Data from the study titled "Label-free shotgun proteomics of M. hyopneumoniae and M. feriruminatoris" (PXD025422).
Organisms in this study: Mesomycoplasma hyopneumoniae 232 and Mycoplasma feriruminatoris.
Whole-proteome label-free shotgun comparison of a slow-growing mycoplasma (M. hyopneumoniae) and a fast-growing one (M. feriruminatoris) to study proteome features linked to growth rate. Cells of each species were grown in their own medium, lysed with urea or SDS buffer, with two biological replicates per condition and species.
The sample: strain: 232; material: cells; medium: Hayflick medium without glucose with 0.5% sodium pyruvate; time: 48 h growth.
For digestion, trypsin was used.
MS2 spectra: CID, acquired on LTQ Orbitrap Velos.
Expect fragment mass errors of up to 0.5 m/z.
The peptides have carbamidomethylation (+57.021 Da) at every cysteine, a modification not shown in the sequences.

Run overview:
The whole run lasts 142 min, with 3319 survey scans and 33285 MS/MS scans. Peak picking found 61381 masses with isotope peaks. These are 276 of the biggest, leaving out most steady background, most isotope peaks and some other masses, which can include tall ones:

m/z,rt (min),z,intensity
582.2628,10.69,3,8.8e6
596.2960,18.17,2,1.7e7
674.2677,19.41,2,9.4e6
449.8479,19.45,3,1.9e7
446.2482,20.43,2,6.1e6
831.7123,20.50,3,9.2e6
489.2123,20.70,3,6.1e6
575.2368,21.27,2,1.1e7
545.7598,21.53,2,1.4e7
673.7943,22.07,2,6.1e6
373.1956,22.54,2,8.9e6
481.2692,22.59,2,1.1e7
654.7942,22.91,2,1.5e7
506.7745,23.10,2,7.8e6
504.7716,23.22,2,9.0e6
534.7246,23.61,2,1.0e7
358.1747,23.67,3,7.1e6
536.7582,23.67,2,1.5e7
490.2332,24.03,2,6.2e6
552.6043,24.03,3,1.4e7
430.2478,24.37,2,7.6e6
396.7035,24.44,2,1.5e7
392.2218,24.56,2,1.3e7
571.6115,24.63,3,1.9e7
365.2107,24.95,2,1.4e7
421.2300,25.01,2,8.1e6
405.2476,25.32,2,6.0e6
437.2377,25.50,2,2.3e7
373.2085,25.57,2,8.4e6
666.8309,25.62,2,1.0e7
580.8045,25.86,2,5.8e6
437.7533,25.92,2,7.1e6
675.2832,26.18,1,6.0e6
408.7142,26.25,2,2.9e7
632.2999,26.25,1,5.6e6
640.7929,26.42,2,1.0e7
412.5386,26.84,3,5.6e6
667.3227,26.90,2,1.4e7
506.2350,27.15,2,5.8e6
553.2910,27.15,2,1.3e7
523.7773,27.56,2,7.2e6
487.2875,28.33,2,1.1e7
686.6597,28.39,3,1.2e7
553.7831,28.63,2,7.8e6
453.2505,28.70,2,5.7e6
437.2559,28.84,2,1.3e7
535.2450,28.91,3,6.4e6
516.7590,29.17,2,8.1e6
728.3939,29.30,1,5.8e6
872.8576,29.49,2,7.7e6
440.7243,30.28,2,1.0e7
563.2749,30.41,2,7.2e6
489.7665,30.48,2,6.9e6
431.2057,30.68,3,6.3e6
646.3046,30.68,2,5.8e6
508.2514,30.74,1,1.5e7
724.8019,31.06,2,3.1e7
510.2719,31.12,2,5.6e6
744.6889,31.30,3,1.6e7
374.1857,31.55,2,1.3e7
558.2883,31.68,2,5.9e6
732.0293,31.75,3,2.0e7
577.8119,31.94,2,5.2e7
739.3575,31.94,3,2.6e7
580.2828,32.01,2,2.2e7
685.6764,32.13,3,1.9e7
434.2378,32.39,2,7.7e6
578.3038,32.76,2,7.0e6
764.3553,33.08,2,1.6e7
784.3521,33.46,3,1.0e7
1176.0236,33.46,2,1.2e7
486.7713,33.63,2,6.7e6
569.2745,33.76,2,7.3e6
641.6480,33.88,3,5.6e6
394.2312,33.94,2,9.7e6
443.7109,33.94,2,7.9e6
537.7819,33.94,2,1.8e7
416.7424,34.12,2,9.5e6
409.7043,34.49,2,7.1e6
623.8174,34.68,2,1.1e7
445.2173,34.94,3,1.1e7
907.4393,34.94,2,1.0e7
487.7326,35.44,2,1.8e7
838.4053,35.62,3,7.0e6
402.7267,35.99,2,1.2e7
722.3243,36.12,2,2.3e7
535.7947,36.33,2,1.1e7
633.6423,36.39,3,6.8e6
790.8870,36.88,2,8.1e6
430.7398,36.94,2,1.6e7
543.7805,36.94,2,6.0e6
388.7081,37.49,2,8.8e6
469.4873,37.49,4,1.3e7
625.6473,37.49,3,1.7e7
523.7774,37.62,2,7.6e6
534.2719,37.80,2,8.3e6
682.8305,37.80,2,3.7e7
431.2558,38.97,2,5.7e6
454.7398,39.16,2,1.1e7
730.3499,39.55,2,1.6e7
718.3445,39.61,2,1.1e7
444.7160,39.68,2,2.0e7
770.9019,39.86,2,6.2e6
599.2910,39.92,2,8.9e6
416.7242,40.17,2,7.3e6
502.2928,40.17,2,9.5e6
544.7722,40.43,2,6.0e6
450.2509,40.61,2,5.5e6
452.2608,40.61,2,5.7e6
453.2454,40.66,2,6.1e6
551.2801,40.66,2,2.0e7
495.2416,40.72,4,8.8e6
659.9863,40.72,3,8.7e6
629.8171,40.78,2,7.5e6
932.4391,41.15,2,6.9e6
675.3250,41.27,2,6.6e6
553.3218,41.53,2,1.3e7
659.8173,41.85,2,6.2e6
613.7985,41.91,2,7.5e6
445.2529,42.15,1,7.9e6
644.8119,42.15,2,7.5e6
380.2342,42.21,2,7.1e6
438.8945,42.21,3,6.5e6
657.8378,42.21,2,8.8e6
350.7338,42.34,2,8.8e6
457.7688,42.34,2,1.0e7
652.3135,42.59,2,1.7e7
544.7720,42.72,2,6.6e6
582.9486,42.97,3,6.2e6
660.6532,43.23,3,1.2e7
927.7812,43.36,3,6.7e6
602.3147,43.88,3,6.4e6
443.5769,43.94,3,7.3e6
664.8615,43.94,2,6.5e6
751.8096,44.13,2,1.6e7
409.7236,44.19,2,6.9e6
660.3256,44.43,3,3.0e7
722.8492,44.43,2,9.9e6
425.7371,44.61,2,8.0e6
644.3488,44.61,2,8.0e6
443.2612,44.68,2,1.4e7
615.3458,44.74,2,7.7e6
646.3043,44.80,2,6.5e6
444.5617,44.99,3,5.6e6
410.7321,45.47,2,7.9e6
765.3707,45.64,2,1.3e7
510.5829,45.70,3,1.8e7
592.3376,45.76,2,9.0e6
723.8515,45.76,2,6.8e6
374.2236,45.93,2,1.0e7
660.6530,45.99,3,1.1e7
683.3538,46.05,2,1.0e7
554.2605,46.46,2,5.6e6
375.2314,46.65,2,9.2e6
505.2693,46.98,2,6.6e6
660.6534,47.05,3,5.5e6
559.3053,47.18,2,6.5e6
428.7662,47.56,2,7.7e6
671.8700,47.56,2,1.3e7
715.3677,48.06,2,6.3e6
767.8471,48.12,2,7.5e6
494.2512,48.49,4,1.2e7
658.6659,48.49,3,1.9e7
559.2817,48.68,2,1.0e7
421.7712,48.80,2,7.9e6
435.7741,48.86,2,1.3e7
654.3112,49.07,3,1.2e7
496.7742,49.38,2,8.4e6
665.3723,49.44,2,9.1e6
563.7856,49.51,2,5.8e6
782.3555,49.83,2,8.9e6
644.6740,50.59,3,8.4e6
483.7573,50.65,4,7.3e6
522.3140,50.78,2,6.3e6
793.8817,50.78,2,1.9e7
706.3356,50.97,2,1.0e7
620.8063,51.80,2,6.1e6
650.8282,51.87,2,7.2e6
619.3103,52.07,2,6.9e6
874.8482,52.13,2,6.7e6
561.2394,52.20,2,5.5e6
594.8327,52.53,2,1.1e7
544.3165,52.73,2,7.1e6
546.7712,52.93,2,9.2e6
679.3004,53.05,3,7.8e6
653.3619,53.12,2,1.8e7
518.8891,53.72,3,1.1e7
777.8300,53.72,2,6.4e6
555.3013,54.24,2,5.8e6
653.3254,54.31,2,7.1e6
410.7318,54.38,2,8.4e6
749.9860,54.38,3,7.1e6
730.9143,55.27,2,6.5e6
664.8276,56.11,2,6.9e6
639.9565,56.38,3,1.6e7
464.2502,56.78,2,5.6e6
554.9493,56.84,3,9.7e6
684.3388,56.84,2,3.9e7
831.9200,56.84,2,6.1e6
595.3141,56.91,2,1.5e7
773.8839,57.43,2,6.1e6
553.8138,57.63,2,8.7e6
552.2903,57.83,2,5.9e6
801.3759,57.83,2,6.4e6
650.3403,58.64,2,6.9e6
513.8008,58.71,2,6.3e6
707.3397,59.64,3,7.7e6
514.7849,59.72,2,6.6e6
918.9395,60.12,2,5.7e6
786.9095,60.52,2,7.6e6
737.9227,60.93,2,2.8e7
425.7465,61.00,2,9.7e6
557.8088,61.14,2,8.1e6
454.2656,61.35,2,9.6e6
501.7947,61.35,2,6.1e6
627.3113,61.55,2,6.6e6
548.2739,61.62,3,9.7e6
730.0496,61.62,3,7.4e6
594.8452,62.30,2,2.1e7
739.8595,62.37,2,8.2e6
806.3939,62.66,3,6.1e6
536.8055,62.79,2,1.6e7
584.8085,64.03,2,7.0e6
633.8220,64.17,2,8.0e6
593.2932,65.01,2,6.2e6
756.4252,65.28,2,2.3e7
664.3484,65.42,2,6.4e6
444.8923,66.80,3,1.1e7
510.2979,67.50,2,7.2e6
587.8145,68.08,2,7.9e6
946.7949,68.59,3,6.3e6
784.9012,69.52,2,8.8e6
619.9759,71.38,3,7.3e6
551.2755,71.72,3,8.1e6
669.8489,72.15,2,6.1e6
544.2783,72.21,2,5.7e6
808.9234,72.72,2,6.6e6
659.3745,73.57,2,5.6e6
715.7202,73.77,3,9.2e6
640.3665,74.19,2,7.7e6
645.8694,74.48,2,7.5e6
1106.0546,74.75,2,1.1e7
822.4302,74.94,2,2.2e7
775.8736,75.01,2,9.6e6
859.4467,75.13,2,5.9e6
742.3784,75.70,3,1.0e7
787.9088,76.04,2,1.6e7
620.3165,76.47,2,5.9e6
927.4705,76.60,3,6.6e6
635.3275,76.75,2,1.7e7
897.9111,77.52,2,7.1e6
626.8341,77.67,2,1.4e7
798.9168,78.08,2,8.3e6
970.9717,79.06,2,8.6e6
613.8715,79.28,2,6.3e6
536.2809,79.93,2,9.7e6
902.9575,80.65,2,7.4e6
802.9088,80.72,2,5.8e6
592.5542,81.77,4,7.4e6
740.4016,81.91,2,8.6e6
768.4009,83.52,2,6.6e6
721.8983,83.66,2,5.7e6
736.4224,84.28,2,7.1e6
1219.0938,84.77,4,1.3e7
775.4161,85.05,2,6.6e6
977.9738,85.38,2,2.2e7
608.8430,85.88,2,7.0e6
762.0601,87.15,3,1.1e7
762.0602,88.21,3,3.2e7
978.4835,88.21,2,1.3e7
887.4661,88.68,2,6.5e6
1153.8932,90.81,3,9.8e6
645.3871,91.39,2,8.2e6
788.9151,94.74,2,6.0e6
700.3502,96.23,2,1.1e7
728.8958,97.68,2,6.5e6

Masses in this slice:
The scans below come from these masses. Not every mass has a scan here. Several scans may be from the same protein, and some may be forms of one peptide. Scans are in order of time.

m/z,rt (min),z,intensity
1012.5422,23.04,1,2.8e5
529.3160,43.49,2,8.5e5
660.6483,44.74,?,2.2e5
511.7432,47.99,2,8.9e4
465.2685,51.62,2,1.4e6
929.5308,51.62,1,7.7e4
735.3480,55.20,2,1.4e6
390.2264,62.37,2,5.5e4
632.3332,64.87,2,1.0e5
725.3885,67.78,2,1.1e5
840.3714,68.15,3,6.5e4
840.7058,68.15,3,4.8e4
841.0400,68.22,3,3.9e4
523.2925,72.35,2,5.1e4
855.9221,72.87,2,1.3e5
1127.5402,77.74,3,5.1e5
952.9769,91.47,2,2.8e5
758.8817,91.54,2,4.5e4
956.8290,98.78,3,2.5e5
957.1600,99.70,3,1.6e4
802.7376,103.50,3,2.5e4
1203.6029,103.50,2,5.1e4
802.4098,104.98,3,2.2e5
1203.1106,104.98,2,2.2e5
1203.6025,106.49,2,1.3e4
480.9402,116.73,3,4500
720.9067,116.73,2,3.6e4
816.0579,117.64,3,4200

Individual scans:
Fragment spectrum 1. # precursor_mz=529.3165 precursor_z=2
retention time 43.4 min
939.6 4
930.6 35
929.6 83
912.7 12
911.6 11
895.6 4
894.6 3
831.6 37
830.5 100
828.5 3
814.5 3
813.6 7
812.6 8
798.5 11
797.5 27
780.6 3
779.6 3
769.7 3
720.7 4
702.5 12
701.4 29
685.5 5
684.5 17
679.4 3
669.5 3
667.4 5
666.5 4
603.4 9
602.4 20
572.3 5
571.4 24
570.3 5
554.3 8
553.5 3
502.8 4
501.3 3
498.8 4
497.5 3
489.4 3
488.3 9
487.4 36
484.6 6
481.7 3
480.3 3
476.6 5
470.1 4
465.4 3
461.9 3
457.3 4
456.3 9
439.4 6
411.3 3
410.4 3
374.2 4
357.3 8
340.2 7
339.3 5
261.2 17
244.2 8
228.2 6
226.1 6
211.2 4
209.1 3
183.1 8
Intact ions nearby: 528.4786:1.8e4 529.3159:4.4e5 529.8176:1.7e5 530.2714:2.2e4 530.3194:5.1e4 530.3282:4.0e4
Best match: KVEVDLINK - firm
Source protein: Ascorbate-specific PTS system EIIC component (sgaT, Q600R6, Mesomycoplasma hyopneumoniae)
Identified fragments: y(2) (261.2), y(3) (374.2), y(4) (487.4), y(5) (602.4), y(6) (701.4), y(7) (830.5), y(8) (929.6), b(2) (228.2), b(4) (456.3), b(5) (571.4), b(6) (684.5), b(7) (797.5), b(8) (911.6), y(7)-H2O (812.6), b(2)-NH3 (211.2), b(3)-H2O (339.3), b(3)-NH3 (340.2), b(5)-NH3 (554.3), b(6)-H2O (666.5), b(6)-NH3 (667.4), b(7)-H2O (779.6), b(8)-NH3 (894.6), b(4) iso1 (457.3), y(4) iso1 (488.3), b(5) iso1 (572.3), y(5) iso1 (603.4), b(6) iso1 (685.5), y(6) iso1 (702.5), b(7) iso1 (798.5), y(7) iso1 (831.6), y(8) iso1 (930.6)

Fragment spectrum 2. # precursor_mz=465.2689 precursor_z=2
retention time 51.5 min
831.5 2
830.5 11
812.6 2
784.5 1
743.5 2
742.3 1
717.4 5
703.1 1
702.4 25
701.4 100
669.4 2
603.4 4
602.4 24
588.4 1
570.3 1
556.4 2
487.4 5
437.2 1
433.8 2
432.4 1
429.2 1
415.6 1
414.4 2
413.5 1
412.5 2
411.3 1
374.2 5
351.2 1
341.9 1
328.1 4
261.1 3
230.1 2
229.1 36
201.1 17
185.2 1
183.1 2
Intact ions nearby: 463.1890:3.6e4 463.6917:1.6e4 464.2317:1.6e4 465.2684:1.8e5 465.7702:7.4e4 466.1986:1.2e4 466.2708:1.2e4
Against scan 1, the neutral mass is about 128.10 Da lighter. The peaks in common include that scan's y(2), y(3), y(4), y(5), y(6) and y(7). Shifted by that mass: that scan's b(4) to 328.1 (b(3) here), b(6) to 556.4 (b(5) here), b(7) to 669.4 (b(6) here).
Best match: VEVDLINK - firm
Source protein: Ascorbate-specific PTS system EIIC component (sgaT, Q600R6, Mesomycoplasma hyopneumoniae)
Identified fragments: y(2) (261.1), y(3) (374.2), y(4) (487.4), y(5) (602.4), y(6) (701.4), y(7) (830.5), b(2) (229.1), b(3) (328.1), b(5) (556.4), b(6) (669.4), y(7)-H2O (812.6), a(2) (201.1), y(5) iso1 (603.4), y(6) iso1 (702.4), y(7) iso1 (831.5)

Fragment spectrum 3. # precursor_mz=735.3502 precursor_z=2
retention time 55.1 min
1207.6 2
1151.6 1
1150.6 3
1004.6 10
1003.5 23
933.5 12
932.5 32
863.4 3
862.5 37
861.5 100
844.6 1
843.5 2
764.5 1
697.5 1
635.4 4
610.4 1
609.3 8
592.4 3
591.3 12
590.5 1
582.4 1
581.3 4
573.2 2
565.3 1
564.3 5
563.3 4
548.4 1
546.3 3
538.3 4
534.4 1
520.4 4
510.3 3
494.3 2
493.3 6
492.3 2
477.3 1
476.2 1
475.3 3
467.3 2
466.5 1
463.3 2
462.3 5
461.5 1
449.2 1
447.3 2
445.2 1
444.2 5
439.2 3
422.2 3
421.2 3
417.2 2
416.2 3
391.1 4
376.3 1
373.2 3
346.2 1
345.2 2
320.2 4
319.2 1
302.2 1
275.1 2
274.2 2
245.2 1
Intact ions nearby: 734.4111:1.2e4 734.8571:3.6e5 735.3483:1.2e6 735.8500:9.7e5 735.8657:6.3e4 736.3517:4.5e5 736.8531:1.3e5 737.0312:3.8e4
Best match: FN[+0.9840]GFAAPESATSAAK - good
Source protein: Ascorbate-specific PTS system EIIC component (sgaT, Q600R6, Mesomycoplasma hyopneumoniae)
Identified fragments: y(4) (376.3), y(6) (548.4), y(7) (635.4), y(9) (861.5), y(10) (932.5), y(11) (1003.5), y(12) (1150.6), b(3) (320.2), b(5) (538.3), b(6) (609.3), y(11)-H2O(2+) (493.3), b(5)-H2O (520.4), b(6)-H2O (591.3), a(4) (439.2), a(5) (510.3), a(6) (581.3), b(6) iso1 (610.4), y(9) iso1 (862.5), y(10) iso1 (933.5), y(11) iso1 (1004.6), y(12) iso1 (1151.6)

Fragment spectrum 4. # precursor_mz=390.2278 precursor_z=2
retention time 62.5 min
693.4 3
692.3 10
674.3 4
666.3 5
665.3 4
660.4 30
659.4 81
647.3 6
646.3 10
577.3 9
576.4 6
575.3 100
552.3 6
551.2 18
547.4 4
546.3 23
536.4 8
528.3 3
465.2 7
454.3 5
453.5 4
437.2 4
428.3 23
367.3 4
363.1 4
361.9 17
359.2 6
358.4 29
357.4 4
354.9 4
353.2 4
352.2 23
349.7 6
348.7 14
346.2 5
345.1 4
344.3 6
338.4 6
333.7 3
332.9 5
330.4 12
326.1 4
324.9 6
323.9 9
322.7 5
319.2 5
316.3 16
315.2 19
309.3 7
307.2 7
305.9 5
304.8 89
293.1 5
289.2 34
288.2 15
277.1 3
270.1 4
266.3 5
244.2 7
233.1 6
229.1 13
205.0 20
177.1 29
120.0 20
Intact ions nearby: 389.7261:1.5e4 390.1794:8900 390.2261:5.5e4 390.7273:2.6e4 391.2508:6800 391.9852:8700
Best match: GFFIAPK - firm
Source protein: Valine--tRNA ligase (valS, Q5ZZL4, Mesomycoplasma hyopneumoniae)
Identified fragments: y(2) (244.2), y(3) (315.2), y(4) (428.3), y(5) (575.3), y(5)(2+) (288.2), y(6)(2+) (361.9), b(2) (205.0), b(3) (352.2), b(4) (465.2), b(5) (536.4), a(2) (177.1), a(4) (437.2), imm F (120.0), b(3) iso1 (353.2), y(5) iso1 (576.4)

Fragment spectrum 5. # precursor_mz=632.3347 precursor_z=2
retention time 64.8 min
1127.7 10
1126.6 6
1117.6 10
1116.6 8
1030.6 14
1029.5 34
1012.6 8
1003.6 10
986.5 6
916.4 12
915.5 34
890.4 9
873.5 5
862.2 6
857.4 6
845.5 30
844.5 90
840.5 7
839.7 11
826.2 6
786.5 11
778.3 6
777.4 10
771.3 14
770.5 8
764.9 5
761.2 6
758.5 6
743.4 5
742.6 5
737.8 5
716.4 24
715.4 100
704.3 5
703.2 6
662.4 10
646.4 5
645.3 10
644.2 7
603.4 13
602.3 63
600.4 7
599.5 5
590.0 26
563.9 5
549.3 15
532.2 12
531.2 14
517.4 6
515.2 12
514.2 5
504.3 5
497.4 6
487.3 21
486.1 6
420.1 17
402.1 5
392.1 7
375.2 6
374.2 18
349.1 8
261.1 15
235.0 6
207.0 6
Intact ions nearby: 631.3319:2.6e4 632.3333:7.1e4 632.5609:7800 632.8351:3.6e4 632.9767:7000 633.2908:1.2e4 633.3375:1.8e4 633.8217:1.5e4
Best match: FSNAEIDIINK - firm
Source protein: Valine--tRNA ligase (valS, Q5ZZL4, Mesomycoplasma hyopneumoniae)
Identified fragments: y(2) (261.1), y(3) (374.2), y(4) (487.3), y(5) (602.3), y(6) (715.4), y(7) (844.5), y(8) (915.5), y(9) (1029.5), y(9)(2+) (515.2), y(10) (1116.6), b(2) (235.0), b(3) (349.1), b(4) (420.1), b(5) (549.3), b(6) (662.4), b(7) (777.4), b(8) (890.4), b(9) (1003.6), b(10) (1117.6), y(9)-NH3 (1012.6), b(4)-H2O (402.1), b(5)-H2O (531.2), b(6)-H2O (644.2), b(6)-NH3 (645.3), b(9)-NH3 (986.5), a(2) (207.0), a(4) (392.1), y(3) iso1 (375.2), y(5) iso1 (603.4), b(6)-NH3 iso1 (646.4), y(6) iso1 (716.4), b(7) iso1 (778.3), y(7) iso1 (845.5), y(8) iso1 (916.4), y(9) iso1 (1030.6)

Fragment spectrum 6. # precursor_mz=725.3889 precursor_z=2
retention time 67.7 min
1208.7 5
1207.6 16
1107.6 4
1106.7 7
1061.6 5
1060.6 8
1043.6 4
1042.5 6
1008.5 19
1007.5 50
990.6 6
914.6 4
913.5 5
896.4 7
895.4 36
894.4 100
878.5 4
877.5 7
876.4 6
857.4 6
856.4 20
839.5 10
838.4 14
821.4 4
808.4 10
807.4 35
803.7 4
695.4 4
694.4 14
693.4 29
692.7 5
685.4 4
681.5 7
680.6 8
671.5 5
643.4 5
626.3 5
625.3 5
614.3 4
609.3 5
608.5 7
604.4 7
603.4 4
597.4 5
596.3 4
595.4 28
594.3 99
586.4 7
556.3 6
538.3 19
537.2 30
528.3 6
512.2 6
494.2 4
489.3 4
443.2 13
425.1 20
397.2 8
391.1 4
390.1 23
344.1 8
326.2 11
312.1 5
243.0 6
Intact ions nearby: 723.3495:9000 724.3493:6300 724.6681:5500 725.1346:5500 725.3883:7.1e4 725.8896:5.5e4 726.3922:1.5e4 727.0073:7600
Best match: IETVISNVGFSQR - firm
Source protein: Valine--tRNA ligase (valS, Q5ZZL4, Mesomycoplasma hyopneumoniae)
Identified fragments: y(3) (390.1), y(4) (537.2), y(5) (594.3), y(6) (693.4), y(7) (807.4), y(8) (894.4), y(9) (1007.5), y(11) (1207.6), y(11)(2+) (604.4), b(2) (243.0), b(3) (344.1), b(4) (443.2), b(5) (556.3), b(6) (643.4), b(8) (856.4), b(9) (913.5), b(10) (1060.6), y(8)-H2O (876.4), b(3)-H2O (326.2), b(4)-H2O (425.1), b(6)-H2O (625.3), b(8)-H2O (838.4), b(10)-H2O (1042.5), a(5) (528.3), y(3) iso1 (391.1), y(5) iso1 (595.4), y(6) iso1 (694.4), y(7) iso1 (808.4), b(8) iso1 (857.4), y(8) iso1 (895.4), y(9) iso1 (1008.5), b(10) iso1 (1061.6), y(11) iso1 (1208.7)

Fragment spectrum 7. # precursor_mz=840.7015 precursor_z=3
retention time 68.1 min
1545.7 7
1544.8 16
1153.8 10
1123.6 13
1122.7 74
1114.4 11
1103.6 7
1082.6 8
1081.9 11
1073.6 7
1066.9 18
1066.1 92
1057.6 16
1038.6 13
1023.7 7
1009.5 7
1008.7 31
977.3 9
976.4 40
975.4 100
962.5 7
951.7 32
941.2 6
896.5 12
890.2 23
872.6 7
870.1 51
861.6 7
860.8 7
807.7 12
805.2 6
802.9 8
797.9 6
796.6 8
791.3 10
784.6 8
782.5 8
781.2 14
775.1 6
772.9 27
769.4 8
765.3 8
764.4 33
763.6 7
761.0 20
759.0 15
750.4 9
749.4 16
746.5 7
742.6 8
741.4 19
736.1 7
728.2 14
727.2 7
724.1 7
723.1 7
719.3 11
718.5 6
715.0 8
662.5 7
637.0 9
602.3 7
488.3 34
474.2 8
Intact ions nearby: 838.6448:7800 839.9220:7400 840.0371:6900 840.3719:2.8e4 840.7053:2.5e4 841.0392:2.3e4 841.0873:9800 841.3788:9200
Best match: DCIDNYGNLNHEVPEFQGQNR selected as M+1 - fair; or DCIDNYGNLN[+0.9840]HEVPEFQGQNR - speculative
Source protein: Valine--tRNA ligase (valS, Q5ZZL4, Mesomycoplasma hyopneumoniae), if the peptide is right
Identified fragments for the leading candidate: y(4) (474.2), y(6) (749.4), y(8) (975.4), y(8)(2+) (488.3), y(12)(2+) (728.2), y(13)(2+) (784.6), y(15)(2+) (870.1), y(16)(2+) (951.7), y(17)(2+) (1008.7), y(18)(2+) (1066.1), y(19)(2+) (1122.7), b(6) (781.2), b(13) (1544.8), b(13)(2+) (772.9), b(17)(2+) (1023.7), y(6) iso1 (750.4), y(8) iso1 (976.4), b(13) iso1 (1545.7)

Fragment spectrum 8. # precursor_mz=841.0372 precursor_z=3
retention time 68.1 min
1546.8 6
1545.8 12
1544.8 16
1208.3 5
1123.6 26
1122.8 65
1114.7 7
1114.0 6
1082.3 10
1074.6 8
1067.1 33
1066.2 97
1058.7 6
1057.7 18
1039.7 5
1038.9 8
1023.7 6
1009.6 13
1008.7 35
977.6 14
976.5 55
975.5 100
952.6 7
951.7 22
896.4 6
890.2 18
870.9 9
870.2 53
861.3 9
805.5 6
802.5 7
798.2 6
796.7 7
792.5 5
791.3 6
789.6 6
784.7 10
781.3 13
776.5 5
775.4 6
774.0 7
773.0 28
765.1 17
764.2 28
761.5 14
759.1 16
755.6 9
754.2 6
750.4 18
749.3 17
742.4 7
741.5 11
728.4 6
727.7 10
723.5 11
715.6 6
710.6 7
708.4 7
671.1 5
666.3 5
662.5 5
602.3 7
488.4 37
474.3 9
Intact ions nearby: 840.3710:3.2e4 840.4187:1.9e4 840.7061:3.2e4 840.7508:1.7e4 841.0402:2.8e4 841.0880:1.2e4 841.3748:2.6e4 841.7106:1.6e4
Best match: DCIDNYGNLN[+0.9840]HEVPEFQGQNR selected as M+1 - tentative; or DCIDNYGNLNHEVPEFQGQNR selected as M+2 - tentative
Source protein: Valine--tRNA ligase (valS, Q5ZZL4, Mesomycoplasma hyopneumoniae)
Identified fragments for the leading candidate: y(4) (474.3), y(6) (749.3), y(8) (975.5), y(8)(2+) (488.4), y(9) (1074.6), y(11)(2+) (671.1), y(12)(2+) (728.4), y(13)(2+) (784.7), y(15)(2+) (870.2), y(17)(2+) (1008.7), y(18)(2+) (1066.2), y(19)(2+) (1122.8), b(6) (781.3), b(6)-NH3 or b(13)-H2O(2+) (764.2), y(18)-H2O(2+) or y(9)-NH3 (1057.7), y(8) iso1 (976.5)

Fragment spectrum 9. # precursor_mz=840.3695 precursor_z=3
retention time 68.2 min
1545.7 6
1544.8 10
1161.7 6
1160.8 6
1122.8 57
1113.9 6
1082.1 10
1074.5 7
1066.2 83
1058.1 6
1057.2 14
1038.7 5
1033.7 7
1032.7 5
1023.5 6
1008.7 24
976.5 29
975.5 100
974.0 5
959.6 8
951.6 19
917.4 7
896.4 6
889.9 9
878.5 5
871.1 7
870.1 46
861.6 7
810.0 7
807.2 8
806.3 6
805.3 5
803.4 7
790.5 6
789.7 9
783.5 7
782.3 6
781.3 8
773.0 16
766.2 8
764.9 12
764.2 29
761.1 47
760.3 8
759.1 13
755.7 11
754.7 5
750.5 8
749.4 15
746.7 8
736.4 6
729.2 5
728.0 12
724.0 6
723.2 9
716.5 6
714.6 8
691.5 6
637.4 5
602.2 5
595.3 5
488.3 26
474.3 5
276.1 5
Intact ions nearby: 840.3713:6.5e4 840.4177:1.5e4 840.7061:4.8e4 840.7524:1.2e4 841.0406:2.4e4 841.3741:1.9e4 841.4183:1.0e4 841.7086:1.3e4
Best match: DCIDNYGNLNHEVPEFQGQNR - firm
Source protein: Valine--tRNA ligase (valS, Q5ZZL4, Mesomycoplasma hyopneumoniae)
Identified fragments: y(4) (474.3), y(6) (749.4), y(7) (878.5), y(8) (975.5), y(8)(2+) (488.3), y(9) (1074.5), y(12)(2+) (728.0), y(15)(2+) (870.1), y(16)(2+) (951.6), y(17)(2+) (1008.7), y(18)(2+) (1066.2), y(19)(2+) (1122.8), b(2) (276.1), b(6) (781.3), b(12)(2+) (723.2), b(13) (1544.8), b(13)(2+) (773.0), b(16)(2+) (959.6), b(17)(2+) (1023.5), b(6)-NH3 or b(13)-H2O(2+) (764.2), y(6) iso1 (750.5), y(8) iso1 (976.5), b(13) iso1 (1545.7)

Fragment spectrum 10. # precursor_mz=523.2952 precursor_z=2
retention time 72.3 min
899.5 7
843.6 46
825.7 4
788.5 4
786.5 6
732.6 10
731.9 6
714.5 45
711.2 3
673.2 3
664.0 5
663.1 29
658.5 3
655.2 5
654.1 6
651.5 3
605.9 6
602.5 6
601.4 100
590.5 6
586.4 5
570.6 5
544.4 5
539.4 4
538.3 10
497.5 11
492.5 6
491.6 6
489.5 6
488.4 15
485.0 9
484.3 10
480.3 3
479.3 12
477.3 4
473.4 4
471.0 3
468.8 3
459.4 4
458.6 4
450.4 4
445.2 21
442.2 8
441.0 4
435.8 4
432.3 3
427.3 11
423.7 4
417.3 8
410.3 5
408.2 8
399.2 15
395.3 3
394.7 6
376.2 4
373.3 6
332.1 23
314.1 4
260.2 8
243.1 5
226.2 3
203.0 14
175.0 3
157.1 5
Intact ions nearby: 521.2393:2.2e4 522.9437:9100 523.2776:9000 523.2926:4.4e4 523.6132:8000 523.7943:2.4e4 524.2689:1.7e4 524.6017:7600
Best match: SDEIVEILK - firm
Source protein: Valine--tRNA ligase (valS, Q5ZZL4, Mesomycoplasma hyopneumoniae)
Identified fragments: y(2) (260.2), y(3) (373.3), y(5) (601.4), y(6) (714.5), y(7) (843.6), b(2) (203.0), b(3) (332.1), b(4) (445.2), b(5) (544.4), b(7) (786.5), b(8) (899.5), y(4)-H2O (484.3), b(3)-H2O (314.1), b(4)-H2O (427.3), a(2) (175.0), a(4) (417.3), y(5) iso1 (602.5)

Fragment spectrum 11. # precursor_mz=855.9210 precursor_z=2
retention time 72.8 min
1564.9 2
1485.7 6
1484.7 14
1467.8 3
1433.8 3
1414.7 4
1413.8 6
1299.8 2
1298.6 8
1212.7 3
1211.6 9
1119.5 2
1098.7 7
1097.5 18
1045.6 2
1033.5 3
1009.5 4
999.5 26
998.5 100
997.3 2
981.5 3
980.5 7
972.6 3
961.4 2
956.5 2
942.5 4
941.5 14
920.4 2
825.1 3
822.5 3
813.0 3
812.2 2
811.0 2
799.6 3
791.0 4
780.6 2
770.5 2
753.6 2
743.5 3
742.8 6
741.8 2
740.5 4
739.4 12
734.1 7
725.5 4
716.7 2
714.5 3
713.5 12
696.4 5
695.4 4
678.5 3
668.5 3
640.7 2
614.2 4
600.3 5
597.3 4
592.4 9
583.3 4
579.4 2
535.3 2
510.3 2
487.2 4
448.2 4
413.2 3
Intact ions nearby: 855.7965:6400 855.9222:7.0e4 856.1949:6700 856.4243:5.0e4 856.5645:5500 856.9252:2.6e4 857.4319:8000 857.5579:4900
Best match: IIADSNVGSDFGSGIMK - firm
Source protein: Valine--tRNA ligase (valS, Q5ZZL4, Mesomycoplasma hyopneumoniae)
Identified fragments: y(4) (448.2), y(5) (535.3), y(6) (592.4), y(7) (739.4), y(9) (941.5), y(10) (998.5), y(11) (1097.5), y(12) (1211.6), y(13) (1298.6), y(14) (1413.8), y(15) (1484.7), y(15)(2+) (742.8), y(16)(2+) (799.6), b(4) (413.2), b(6) (614.2), b(7) (713.5), b(8) (770.5), b(10) (972.6), b(11) (1119.5), b(15) (1433.8), b(16) (1564.9), y(10)-H2O (980.5), y(15)-NH3 (1467.8), b(6)-NH3 (597.3), b(7)-H2O (695.4), b(7)-NH3 (696.4), b(7) iso1 (714.5), y(7) iso1 (740.5), y(9) iso1 (942.5), y(10) iso1 (999.5), y(11) iso1 (1098.7), y(12) iso1 (1212.7), y(13) iso1 (1299.8), y(14) iso1 (1414.7), y(15) iso1 (1485.7)

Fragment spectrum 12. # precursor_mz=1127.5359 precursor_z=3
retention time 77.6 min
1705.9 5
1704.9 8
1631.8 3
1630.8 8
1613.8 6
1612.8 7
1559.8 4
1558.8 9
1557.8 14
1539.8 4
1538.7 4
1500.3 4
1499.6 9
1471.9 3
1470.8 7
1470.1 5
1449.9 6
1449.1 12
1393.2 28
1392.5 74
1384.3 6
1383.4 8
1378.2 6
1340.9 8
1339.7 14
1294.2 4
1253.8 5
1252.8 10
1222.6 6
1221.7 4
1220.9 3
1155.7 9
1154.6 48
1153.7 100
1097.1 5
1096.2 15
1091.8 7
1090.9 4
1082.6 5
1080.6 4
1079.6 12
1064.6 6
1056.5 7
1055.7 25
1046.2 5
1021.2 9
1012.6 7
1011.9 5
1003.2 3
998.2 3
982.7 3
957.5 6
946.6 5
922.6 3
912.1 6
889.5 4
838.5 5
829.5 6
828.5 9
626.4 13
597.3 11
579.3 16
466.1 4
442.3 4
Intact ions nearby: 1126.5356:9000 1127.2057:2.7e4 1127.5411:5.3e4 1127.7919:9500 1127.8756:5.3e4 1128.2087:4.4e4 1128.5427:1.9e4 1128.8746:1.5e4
Best match: SGTHTLPVEQGDMQGHFSMSVPVESDIAPVAR selected as M+1 - tentative; or SGTHTLPVEQGDMQ[+0.9840]GHFSMSVPVESDIAPVAR - speculative; or SGTHTLPVEQ[+0.9840]GDMQGHFSMSVPVESDIAPVAR - speculative
Identified fragments for the leading candidate: y(4) (442.3), y(6) (626.4), y(8) (828.5), y(9) (957.5), y(11) (1153.7), y(12) (1252.8), y(13) (1339.7), y(14) (1470.8), y(15) (1557.8), y(16) (1704.9), y(24)(2+) (1294.2), y(26)(2+) (1392.5), y(27)(2+) (1449.1), y(28)(2+) (1499.6), b(6) (597.3), b(9) (922.6), b(12) (1222.6), b(15) (1538.7), b(16)(2+) (838.5), b(17)(2+) (912.1), b(19)(2+) (1021.2), b(20)(2+) (1064.6), b(6)-H2O (579.3), b(20)-H2O(2+) (1055.7), y(11) iso1 (1154.6), y(12) iso1 (1253.8), y(13) iso1 (1340.9), y(14) iso1 (1471.9), y(15) iso1 (1558.8), y(16) iso1 (1705.9)

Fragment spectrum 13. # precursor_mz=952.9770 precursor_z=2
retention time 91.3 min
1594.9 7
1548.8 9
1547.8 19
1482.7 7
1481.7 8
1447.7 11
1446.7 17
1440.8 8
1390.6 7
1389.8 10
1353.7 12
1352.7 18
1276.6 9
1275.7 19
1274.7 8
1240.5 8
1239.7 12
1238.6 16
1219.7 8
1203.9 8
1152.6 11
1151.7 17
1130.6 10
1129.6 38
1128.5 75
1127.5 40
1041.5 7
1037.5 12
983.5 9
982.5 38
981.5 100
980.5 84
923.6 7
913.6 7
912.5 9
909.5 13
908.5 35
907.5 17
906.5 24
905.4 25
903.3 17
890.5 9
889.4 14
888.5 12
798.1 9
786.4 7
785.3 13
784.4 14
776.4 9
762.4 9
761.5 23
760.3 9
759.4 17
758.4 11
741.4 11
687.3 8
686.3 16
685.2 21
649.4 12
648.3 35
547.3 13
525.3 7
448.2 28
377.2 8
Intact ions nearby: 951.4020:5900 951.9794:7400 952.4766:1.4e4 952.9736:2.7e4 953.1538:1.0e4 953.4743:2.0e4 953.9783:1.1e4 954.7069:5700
Best match: YFLENSNEFLTVATTR - firm
Source protein: Valine--tRNA ligase (valS, Q5ZZL4, Mesomycoplasma hyopneumoniae)
Identified fragments: y(3) (377.2), y(4) (448.2), y(5) (547.3), y(6) (648.3), y(7) (761.5), y(8) (908.5), y(9) (1037.5), y(10) (1151.7), y(11) (1238.6), y(12) (1352.7), y(13) (1481.7), y(13)(2+) (741.4), y(14) (1594.9), y(14)(2+) (798.1), b(8)-NH3 (980.5), b(9)-NH3 (1127.5), b(12)-NH3 (1440.8), a(4) (525.3), y(7) iso1 (762.4), y(8) iso1 (909.5), y(10) iso1 (1152.6), y(11) iso1 (1239.7), y(12) iso1 (1353.7), y(13) iso1 (1482.7)

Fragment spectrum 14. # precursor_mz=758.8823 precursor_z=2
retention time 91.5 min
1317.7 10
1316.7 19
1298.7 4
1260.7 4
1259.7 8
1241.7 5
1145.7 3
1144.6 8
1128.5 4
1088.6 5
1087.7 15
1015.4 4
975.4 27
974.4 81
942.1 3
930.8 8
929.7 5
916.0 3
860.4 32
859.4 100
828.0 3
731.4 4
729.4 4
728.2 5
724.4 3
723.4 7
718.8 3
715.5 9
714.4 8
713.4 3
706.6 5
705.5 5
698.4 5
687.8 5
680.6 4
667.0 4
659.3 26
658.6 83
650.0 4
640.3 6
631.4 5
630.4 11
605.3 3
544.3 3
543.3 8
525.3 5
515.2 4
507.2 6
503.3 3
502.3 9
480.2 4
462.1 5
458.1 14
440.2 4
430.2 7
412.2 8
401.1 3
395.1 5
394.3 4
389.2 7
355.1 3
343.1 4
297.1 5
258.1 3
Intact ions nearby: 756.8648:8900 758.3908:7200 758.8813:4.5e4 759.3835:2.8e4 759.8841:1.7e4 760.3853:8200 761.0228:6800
Best match: SLGN[+0.9840]GLDPMEIIEK - firm
Source protein: Valine--tRNA ligase (valS, Q5ZZL4, Mesomycoplasma hyopneumoniae)
Identified fragments: y(3) (389.2), y(4) (502.3), y(7) (859.4), y(8) (974.4), y(9) (1087.7), y(10) (1144.6), y(11) (1259.7), y(12) (1316.7), y(12)(2+) (659.3), y(13)(2+) (715.5), b(5) (430.2), b(6) (543.3), b(10) (1015.4), b(11) (1128.5), y(12)-H2O (1298.7), b(4)-H2O (355.1), b(5)-H2O (412.2), b(6)-H2O (525.3), b(7)-H2O (640.3), a(6) (515.2), y(11)(2+) or a(7) (630.4), y(4) iso1 (503.3), y(7) iso1 (860.4), y(8) iso1 (975.4), y(9) iso1 (1088.6), y(10) iso1 (1145.7), y(11) iso1 (1260.7), y(12) iso1 (1317.7)

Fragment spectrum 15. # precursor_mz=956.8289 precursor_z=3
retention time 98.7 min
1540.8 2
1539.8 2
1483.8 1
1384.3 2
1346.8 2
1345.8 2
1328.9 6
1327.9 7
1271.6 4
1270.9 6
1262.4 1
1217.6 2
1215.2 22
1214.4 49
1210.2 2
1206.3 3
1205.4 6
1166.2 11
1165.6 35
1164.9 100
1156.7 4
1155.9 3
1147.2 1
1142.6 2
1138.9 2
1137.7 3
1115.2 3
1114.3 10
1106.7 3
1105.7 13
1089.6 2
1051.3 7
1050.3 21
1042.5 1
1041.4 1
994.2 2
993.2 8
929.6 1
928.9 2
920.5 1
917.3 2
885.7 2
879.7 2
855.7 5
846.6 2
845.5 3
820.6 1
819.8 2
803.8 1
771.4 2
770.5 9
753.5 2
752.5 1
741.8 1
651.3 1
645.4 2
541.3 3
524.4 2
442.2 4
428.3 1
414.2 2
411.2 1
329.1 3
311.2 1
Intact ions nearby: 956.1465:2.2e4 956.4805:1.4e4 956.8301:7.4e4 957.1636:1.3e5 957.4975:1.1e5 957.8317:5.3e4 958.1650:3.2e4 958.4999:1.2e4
Best match: ITNLVTQNAGFAVGHQQMLSLFTSYK - firm
Source protein: Ascorbate-specific PTS system EIIC component (sgaT, Q600R6, Mesomycoplasma hyopneumoniae)
Identified fragments: y(5) (645.4), y(7) (845.5), y(9) (1089.6), y(11) (1345.8), y(13) (1539.8), y(15)(2+) (855.7), y(16)(2+) (928.9), y(18)(2+) (993.2), y(19)(2+) (1050.3), y(20)(2+) (1114.3), y(21)(2+) (1164.9), y(22)(2+) (1214.4), y(23)(2+) (1270.9), y(24)(2+) (1327.9), b(3) (329.1), b(4) (442.2), b(5) (541.3), b(7) or y(13)(2+) (770.5), y(7) iso1 (846.6), y(11) iso1 (1346.8), y(13) iso1 (1540.8)

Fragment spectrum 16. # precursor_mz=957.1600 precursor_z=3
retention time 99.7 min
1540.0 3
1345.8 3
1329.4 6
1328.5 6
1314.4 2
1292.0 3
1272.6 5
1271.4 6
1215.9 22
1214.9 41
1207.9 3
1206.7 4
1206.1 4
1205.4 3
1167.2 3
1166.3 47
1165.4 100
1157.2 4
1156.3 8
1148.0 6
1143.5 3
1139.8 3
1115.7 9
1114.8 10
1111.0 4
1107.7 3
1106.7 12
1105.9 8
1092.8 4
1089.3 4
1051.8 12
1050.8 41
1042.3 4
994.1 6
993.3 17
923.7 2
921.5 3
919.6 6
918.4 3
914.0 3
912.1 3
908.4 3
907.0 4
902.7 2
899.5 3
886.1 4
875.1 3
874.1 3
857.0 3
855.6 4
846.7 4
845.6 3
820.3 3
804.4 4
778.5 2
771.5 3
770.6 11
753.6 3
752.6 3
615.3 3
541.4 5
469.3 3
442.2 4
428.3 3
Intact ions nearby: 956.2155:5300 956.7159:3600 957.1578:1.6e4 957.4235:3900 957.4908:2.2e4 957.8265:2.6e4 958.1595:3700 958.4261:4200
Relative to scan 15, the neutral mass is about 0.99 Da heavier. Shared peaks include scan 15's y(7), y(11), y(15)(2+), y(18)(2+), y(19)(2+), y(20)(2+), y(21)(2+) and y(23)(2+).
Best match: ITNLVTQN[+0.9840]AGFAVGHQQMLSLFTSYK - tentative; or ITNLVTQ[+0.9840]NAGFAVGHQQMLSLFTSYK - speculative; or ITNLVTQNAGFAVGHQQ[+0.9840]MLSLFTSYK - speculative; or ITNLVTQNAGFAVGHQ[+0.9840]QMLSLFTSYK - speculative
Source protein: Ascorbate-specific PTS system EIIC component (sgaT, Q600R6, Mesomycoplasma hyopneumoniae)
Identified fragments for the leading candidate: y(7) (845.6), y(11) (1345.8), y(15)(2+) (855.6), y(18)(2+) (993.3), y(19)(2+) (1050.8), y(20)(2+) (1114.8), y(21)(2+) (1165.4), y(22)(2+) (1214.9), y(23)(2+) (1271.4), b(4) (442.2), b(5) (541.4), b(7) or y(13)(2+) (770.6)

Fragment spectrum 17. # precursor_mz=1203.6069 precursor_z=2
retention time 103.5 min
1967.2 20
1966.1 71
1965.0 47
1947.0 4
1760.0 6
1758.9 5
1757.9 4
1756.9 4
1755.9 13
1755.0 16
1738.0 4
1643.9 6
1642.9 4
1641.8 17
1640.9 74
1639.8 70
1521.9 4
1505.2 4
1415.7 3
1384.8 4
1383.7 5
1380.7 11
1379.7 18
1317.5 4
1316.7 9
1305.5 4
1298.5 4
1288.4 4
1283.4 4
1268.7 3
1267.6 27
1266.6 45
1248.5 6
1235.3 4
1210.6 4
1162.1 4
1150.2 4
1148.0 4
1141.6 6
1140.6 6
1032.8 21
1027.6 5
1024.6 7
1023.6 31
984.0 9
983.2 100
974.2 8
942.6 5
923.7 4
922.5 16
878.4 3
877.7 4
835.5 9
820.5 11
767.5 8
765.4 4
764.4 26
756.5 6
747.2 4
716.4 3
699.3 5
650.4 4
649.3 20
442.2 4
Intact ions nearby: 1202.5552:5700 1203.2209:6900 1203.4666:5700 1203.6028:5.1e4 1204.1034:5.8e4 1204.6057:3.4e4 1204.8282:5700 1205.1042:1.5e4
Best match: EGGVVPLDPYLGWTSAN[+0.9840]NFLQK - tentative; or EGGVVPLDPYLGWTSANN[+0.9840]FLQK - speculative; or EGGVVPLDPYLGWTSANNFLQ[+0.9840]K - speculative
Source protein: Ascorbate-specific PTS system EIIC component (sgaT, Q600R6, Mesomycoplasma hyopneumoniae)
Identified fragments for the leading candidate: y(5) (649.3), y(6) (764.4), y(7) (835.5), y(8) (922.5), y(9) (1023.6), y(11) (1266.6), y(12) (1379.7), y(14) (1639.8), y(14)(2+) (820.5), y(15) (1755.0), y(17) (1965.0), y(17)(2+) (983.2), y(18)(2+) (1032.8), b(5) (442.2), b(8) (767.5), b(10) (1027.6), b(11) (1140.6), b(13) (1383.7), y(11)-H2O (1248.5), y(15)-NH3 (1738.0), y(17)-H2O (1947.0), y(5) iso1 (650.4), y(6) iso1 (765.4), y(9) iso1 (1024.6), y(11) iso1 (1267.6), y(12) iso1 (1380.7), b(13) iso1 (1384.8), y(14) iso1 (1640.9), y(15) iso1 (1755.9)

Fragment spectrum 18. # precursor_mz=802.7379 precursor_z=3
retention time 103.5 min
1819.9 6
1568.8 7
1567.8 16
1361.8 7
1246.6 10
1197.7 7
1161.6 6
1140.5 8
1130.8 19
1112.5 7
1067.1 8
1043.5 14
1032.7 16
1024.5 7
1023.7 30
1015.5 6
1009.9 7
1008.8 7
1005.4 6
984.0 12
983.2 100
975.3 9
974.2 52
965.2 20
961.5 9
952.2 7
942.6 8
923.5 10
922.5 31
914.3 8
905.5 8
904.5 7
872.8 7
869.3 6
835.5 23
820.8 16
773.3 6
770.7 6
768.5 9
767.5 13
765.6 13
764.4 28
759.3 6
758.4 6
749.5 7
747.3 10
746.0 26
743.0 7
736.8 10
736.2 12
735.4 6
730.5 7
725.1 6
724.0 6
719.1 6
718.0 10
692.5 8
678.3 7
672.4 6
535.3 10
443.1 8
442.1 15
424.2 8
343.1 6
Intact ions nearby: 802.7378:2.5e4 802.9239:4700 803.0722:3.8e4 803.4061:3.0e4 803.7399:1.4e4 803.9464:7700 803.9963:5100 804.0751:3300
Best match: EGGVVPLDPYLGWTSAN[+0.9840]NFLQK - tentative; or EGGVVPLDPYLGWTSANN[+0.9840]FLQK - tentative
Source protein: Ascorbate-specific PTS system EIIC component (sgaT, Q600R6, Mesomycoplasma hyopneumoniae)
Identified fragments for the leading candidate: y(4) (535.3), y(6) (764.4), y(7) (835.5), y(8) (922.5), y(9) (1023.7), y(14)(2+) (820.8), y(17)(2+) (983.2), y(18)(2+) (1032.7), b(4) (343.1), b(5) (442.1), b(8) (767.5), b(11) (1140.5), b(12) (1197.7), b(13)(2+) (692.5), b(14)(2+) (743.0), b(21)(2+) (1130.8), y(6)-NH3 (747.3), y(8)-H2O (904.5), y(8)-NH3 (905.5), y(9)-H2O (1005.4), y(12)-H2O (1361.8), y(17)-H2O(2+) (974.2), b(5)-H2O (424.2), b(8)-H2O (749.5), y(6) iso1 (765.6), y(8) iso1 (923.5), y(9) iso1 (1024.5)

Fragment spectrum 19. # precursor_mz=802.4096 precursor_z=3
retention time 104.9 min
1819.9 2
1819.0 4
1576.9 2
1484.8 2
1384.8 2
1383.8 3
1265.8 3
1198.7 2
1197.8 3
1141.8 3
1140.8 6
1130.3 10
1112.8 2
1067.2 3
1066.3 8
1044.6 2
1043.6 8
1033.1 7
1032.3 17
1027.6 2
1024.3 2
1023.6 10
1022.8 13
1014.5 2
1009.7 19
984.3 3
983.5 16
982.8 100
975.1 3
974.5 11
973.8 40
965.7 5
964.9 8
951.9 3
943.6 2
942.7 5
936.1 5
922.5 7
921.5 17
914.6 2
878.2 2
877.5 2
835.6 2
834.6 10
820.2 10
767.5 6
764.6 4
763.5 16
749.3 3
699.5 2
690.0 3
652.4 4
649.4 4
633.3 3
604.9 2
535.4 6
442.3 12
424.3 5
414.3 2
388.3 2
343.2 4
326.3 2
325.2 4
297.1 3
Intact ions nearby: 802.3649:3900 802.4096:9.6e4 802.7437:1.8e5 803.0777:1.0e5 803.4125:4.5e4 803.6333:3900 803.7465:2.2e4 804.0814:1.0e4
Best match: EGGVVPLDPYLGWTSANNFLQK - firm
Source protein: Ascorbate-specific PTS system EIIC component (sgaT, Q600R6, Mesomycoplasma hyopneumoniae)
Identified fragments: y(3) (388.3), y(4) (535.4), y(5) (649.4), y(6) (763.5), y(7) (834.6), y(8) (921.5), y(9) (1022.8), y(10)(2+) (604.9), y(11) (1265.8), y(11)(2+) (633.3), y(12)(2+) (690.0), y(14)(2+) (820.2), y(15)(2+) (877.5), y(17)(2+) (982.8), y(18)(2+) (1032.3), b(4) (343.2), b(5) (442.3), b(7) (652.4), b(8) (767.5), b(10) (1027.6), b(11) (1140.8), b(12) (1197.8), b(13) (1383.8), b(14) (1484.8), b(18)(2+) (936.1), b(19)(2+) (1009.7), b(20)(2+) (1066.3), b(21)(2+) (1130.3), y(17)-H2O(2+) (973.8), b(5)-H2O (424.3), a(5) (414.3), y(6) iso1 (764.6), y(7) iso1 (835.6), y(8) iso1 (922.5), b(11) iso1 (1141.8), b(12) iso1 (1198.7), b(13) iso1 (1384.8)

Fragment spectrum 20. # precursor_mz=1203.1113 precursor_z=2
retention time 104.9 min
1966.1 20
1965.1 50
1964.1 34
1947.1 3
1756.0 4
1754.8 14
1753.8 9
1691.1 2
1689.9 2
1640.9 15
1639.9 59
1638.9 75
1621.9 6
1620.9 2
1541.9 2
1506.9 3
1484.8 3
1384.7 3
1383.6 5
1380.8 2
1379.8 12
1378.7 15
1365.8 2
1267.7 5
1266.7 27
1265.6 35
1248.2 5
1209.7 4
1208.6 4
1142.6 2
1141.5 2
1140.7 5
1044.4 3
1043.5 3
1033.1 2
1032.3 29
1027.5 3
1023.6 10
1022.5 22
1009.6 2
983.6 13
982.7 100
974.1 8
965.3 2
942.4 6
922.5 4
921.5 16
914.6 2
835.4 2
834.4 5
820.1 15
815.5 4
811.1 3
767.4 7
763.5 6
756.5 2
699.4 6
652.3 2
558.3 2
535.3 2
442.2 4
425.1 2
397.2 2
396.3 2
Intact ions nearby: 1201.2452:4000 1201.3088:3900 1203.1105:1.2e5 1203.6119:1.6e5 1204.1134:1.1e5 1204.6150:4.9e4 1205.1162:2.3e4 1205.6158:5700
The same neutral mass as scan 19, in a different charge state and at about the same time. Recurring here: that scan's y(6), y(7), y(8), y(9), y(11), y(14)(2+), y(17)(2+) and y(18)(2+).
Best match: EGGVVPLDPYLGWTSANNFLQK - firm
Source protein: Ascorbate-specific PTS system EIIC component (sgaT, Q600R6, Mesomycoplasma hyopneumoniae)
Identified fragments: y(4) (535.3), y(6) (763.5), y(7) (834.4), y(8) (921.5), y(9) (1022.5), y(10) (1208.6), y(11) (1265.6), y(12) (1378.7), y(14) (1638.9), y(14)(2+) (820.1), y(15) (1753.8), y(17) (1964.1), y(17)(2+) (982.7), y(18)(2+) (1032.3), b(5) (442.2), b(7) (652.3), b(8) (767.4), b(10) (1027.5), b(11) (1140.7), b(13) (1383.6), b(14) (1484.8), y(14)-H2O (1620.9), y(14)-NH3 (1621.9), y(17)-NH3 (1947.1), b(10)-H2O (1009.6), b(13)-H2O (1365.8), y(7) iso1 (835.4), y(8) iso1 (922.5), y(9) iso1 (1023.6), y(11) iso1 (1266.7), y(12) iso1 (1379.8), b(13) iso1 (1384.7), y(14) iso1 (1639.9), y(17) iso1 (1965.1)

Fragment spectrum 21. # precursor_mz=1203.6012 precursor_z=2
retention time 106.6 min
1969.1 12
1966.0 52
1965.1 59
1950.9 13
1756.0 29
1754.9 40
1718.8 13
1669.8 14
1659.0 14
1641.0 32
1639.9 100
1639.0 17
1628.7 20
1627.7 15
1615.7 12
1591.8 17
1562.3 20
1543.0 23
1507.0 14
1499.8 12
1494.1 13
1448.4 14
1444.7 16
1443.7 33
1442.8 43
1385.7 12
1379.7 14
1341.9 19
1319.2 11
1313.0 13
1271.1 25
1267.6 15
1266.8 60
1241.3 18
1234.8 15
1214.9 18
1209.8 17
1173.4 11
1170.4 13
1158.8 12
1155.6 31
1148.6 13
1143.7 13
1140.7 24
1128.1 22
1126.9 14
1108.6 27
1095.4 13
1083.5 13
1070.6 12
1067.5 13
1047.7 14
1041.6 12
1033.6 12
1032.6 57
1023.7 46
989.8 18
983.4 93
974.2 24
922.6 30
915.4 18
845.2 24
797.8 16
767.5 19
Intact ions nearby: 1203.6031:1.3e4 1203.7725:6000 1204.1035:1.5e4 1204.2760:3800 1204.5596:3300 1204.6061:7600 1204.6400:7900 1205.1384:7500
Best match: EGGVVPLDPYLGWTSAN[+0.9840]NFLQK - tentative; or EGGVVPLDPYLGWTSANN[+0.9840]FLQK - tentative; or EGGVVPLDPYLGWTSANNFLQ[+0.9840]K - speculative
Source protein: Ascorbate-specific PTS system EIIC component (sgaT, Q600R6, Mesomycoplasma hyopneumoniae)
Identified fragments for the leading candidate: y(8) (922.6), y(9) (1023.7), y(10) (1209.8), y(11) (1266.8), y(12) (1379.7), y(13) (1543.0), y(14) (1639.9), y(15) (1754.9), y(17) (1965.1), y(17)(2+) (983.4), y(18)(2+) (1032.6), b(8) (767.5), b(11) (1140.7), y(11) iso1 (1267.6), y(14) iso1 (1641.0), y(15) iso1 (1756.0), y(17) iso1 (1966.0)

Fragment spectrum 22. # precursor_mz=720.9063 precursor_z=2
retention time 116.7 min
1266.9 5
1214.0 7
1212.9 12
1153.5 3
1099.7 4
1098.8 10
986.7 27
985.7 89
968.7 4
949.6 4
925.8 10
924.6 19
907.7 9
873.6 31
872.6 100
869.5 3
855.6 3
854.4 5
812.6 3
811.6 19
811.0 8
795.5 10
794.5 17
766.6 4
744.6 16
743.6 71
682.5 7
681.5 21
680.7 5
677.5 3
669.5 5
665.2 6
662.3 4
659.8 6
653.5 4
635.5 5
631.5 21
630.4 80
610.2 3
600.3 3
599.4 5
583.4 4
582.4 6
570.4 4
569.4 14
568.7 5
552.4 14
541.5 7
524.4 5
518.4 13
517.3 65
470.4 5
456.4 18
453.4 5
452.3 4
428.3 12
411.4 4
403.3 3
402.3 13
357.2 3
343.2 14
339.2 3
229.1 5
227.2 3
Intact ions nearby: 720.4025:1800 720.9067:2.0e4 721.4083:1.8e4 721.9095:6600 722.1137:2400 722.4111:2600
Best match: VENILEIIDNLR - firm
Source protein: Valine--tRNA ligase (valS, Q5ZZL4, Mesomycoplasma hyopneumoniae)
Identified fragments: y(3) (402.3), y(4) (517.3), y(5) (630.4), y(6) (743.6), y(7) (872.6), y(8) (985.7), y(9) (1098.8), y(10) (1212.9), b(2) (229.1), b(3) (343.2), b(4) (456.4), b(5) (569.4), b(7) (811.6), b(8) (924.6), b(11) (1266.9), b(5)-NH3 (552.4), b(6)-NH3 (681.5), b(7)-NH3 (794.5), a(4) (428.3), a(5) (541.5), y(3) iso1 (403.3), y(4) iso1 (518.4), b(5) iso1 (570.4), y(5) iso1 (631.5), b(6)-NH3 iso1 (682.5), y(6) iso1 (744.6), b(7)-NH3 iso1 (795.5), b(7) iso1 (812.6), y(7) iso1 (873.6), b(8) iso1 (925.8), y(8) iso1 (986.7), y(9) iso1 (1099.7), y(10) iso1 (1214.0)

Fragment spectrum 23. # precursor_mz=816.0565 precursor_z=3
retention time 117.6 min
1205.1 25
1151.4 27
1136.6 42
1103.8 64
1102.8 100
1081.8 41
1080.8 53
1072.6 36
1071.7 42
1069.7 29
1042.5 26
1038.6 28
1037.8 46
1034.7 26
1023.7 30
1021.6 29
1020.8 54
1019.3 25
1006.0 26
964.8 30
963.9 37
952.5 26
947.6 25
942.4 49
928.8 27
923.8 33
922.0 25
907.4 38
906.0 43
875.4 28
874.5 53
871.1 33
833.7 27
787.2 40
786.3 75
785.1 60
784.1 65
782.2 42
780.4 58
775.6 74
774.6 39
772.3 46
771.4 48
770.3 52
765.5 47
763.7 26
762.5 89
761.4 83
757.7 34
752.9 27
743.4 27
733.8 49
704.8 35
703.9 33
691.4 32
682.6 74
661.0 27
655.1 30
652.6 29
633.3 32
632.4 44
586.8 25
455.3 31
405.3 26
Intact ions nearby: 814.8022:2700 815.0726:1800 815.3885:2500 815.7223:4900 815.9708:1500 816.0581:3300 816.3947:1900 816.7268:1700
Best match: unassigned

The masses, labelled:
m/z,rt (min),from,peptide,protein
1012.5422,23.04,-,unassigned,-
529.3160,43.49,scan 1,KVEVDLINK,sgaT
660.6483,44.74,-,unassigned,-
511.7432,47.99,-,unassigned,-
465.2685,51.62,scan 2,VEVDLINK,sgaT
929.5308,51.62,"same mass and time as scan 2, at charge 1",VEVDLINK,sgaT
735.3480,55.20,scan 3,FN[+0.9840]GFAAPESATSAAK,sgaT
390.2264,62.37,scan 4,GFFIAPK,valS
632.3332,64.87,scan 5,FSNAEIDIINK,valS
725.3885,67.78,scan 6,IETVISNVGFSQR,valS
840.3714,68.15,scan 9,DCIDNYGNLNHEVPEFQGQNR,valS
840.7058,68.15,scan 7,DCIDNYGNLNHEVPEFQGQNR selected as M+1 (uncertain),"valS, if the peptide is right"
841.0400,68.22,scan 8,DCIDNYGNLN[+0.9840]HEVPEFQGQNR selected as M+1 (uncertain),valS
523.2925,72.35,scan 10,SDEIVEILK,valS
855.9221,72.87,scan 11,IIADSNVGSDFGSGIMK,valS
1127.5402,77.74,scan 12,SGTHTLPVEQGDMQGHFSMSVPVESDIAPVAR selected as M+1 (only a guess),-
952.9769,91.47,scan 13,YFLENSNEFLTVATTR,valS
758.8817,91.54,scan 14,SLGN[+0.9840]GLDPMEIIEK,valS
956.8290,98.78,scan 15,ITNLVTQNAGFAVGHQQMLSLFTSYK,sgaT
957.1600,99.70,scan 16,ITNLVTQN[+0.9840]AGFAVGHQQMLSLFTSYK (site uncertain),sgaT
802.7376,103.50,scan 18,EGGVVPLDPYLGWTSAN[+0.9840]NFLQK (site uncertain),sgaT
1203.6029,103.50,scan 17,EGGVVPLDPYLGWTSAN[+0.9840]NFLQK (site uncertain),sgaT
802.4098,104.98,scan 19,EGGVVPLDPYLGWTSANNFLQK,sgaT
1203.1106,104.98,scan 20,EGGVVPLDPYLGWTSANNFLQK,sgaT
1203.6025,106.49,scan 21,EGGVVPLDPYLGWTSAN[+0.9840]NFLQK (site uncertain),sgaT
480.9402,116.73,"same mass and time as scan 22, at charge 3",VENILEIIDNLR,valS
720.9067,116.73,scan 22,VENILEIIDNLR,valS
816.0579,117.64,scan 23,unassigned,-

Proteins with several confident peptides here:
- Scans 1, 2, 3, 15, 16, 17, 18, 19, 20 and 21: 5 peptides of Ascorbate-specific PTS system EIIC component (sgaT, Q600R6, Mesomycoplasma hyopneumoniae). These scans cover residues 118-139, 241-266, 326-340 and 579-587 of its 589 residues.
- Scans 4, 5, 6, 8, 9, 10, 11, 13, 14 and 22: 9 peptides of Valine--tRNA ligase (valS, Q5ZZL4, Mesomycoplasma hyopneumoniae). These scans cover residues 22-28, 200-215, 253-269, 290-310, 330-351, 515-528, 689-700 and 723-733 of its 822 residues. Scan 7 may belong here too.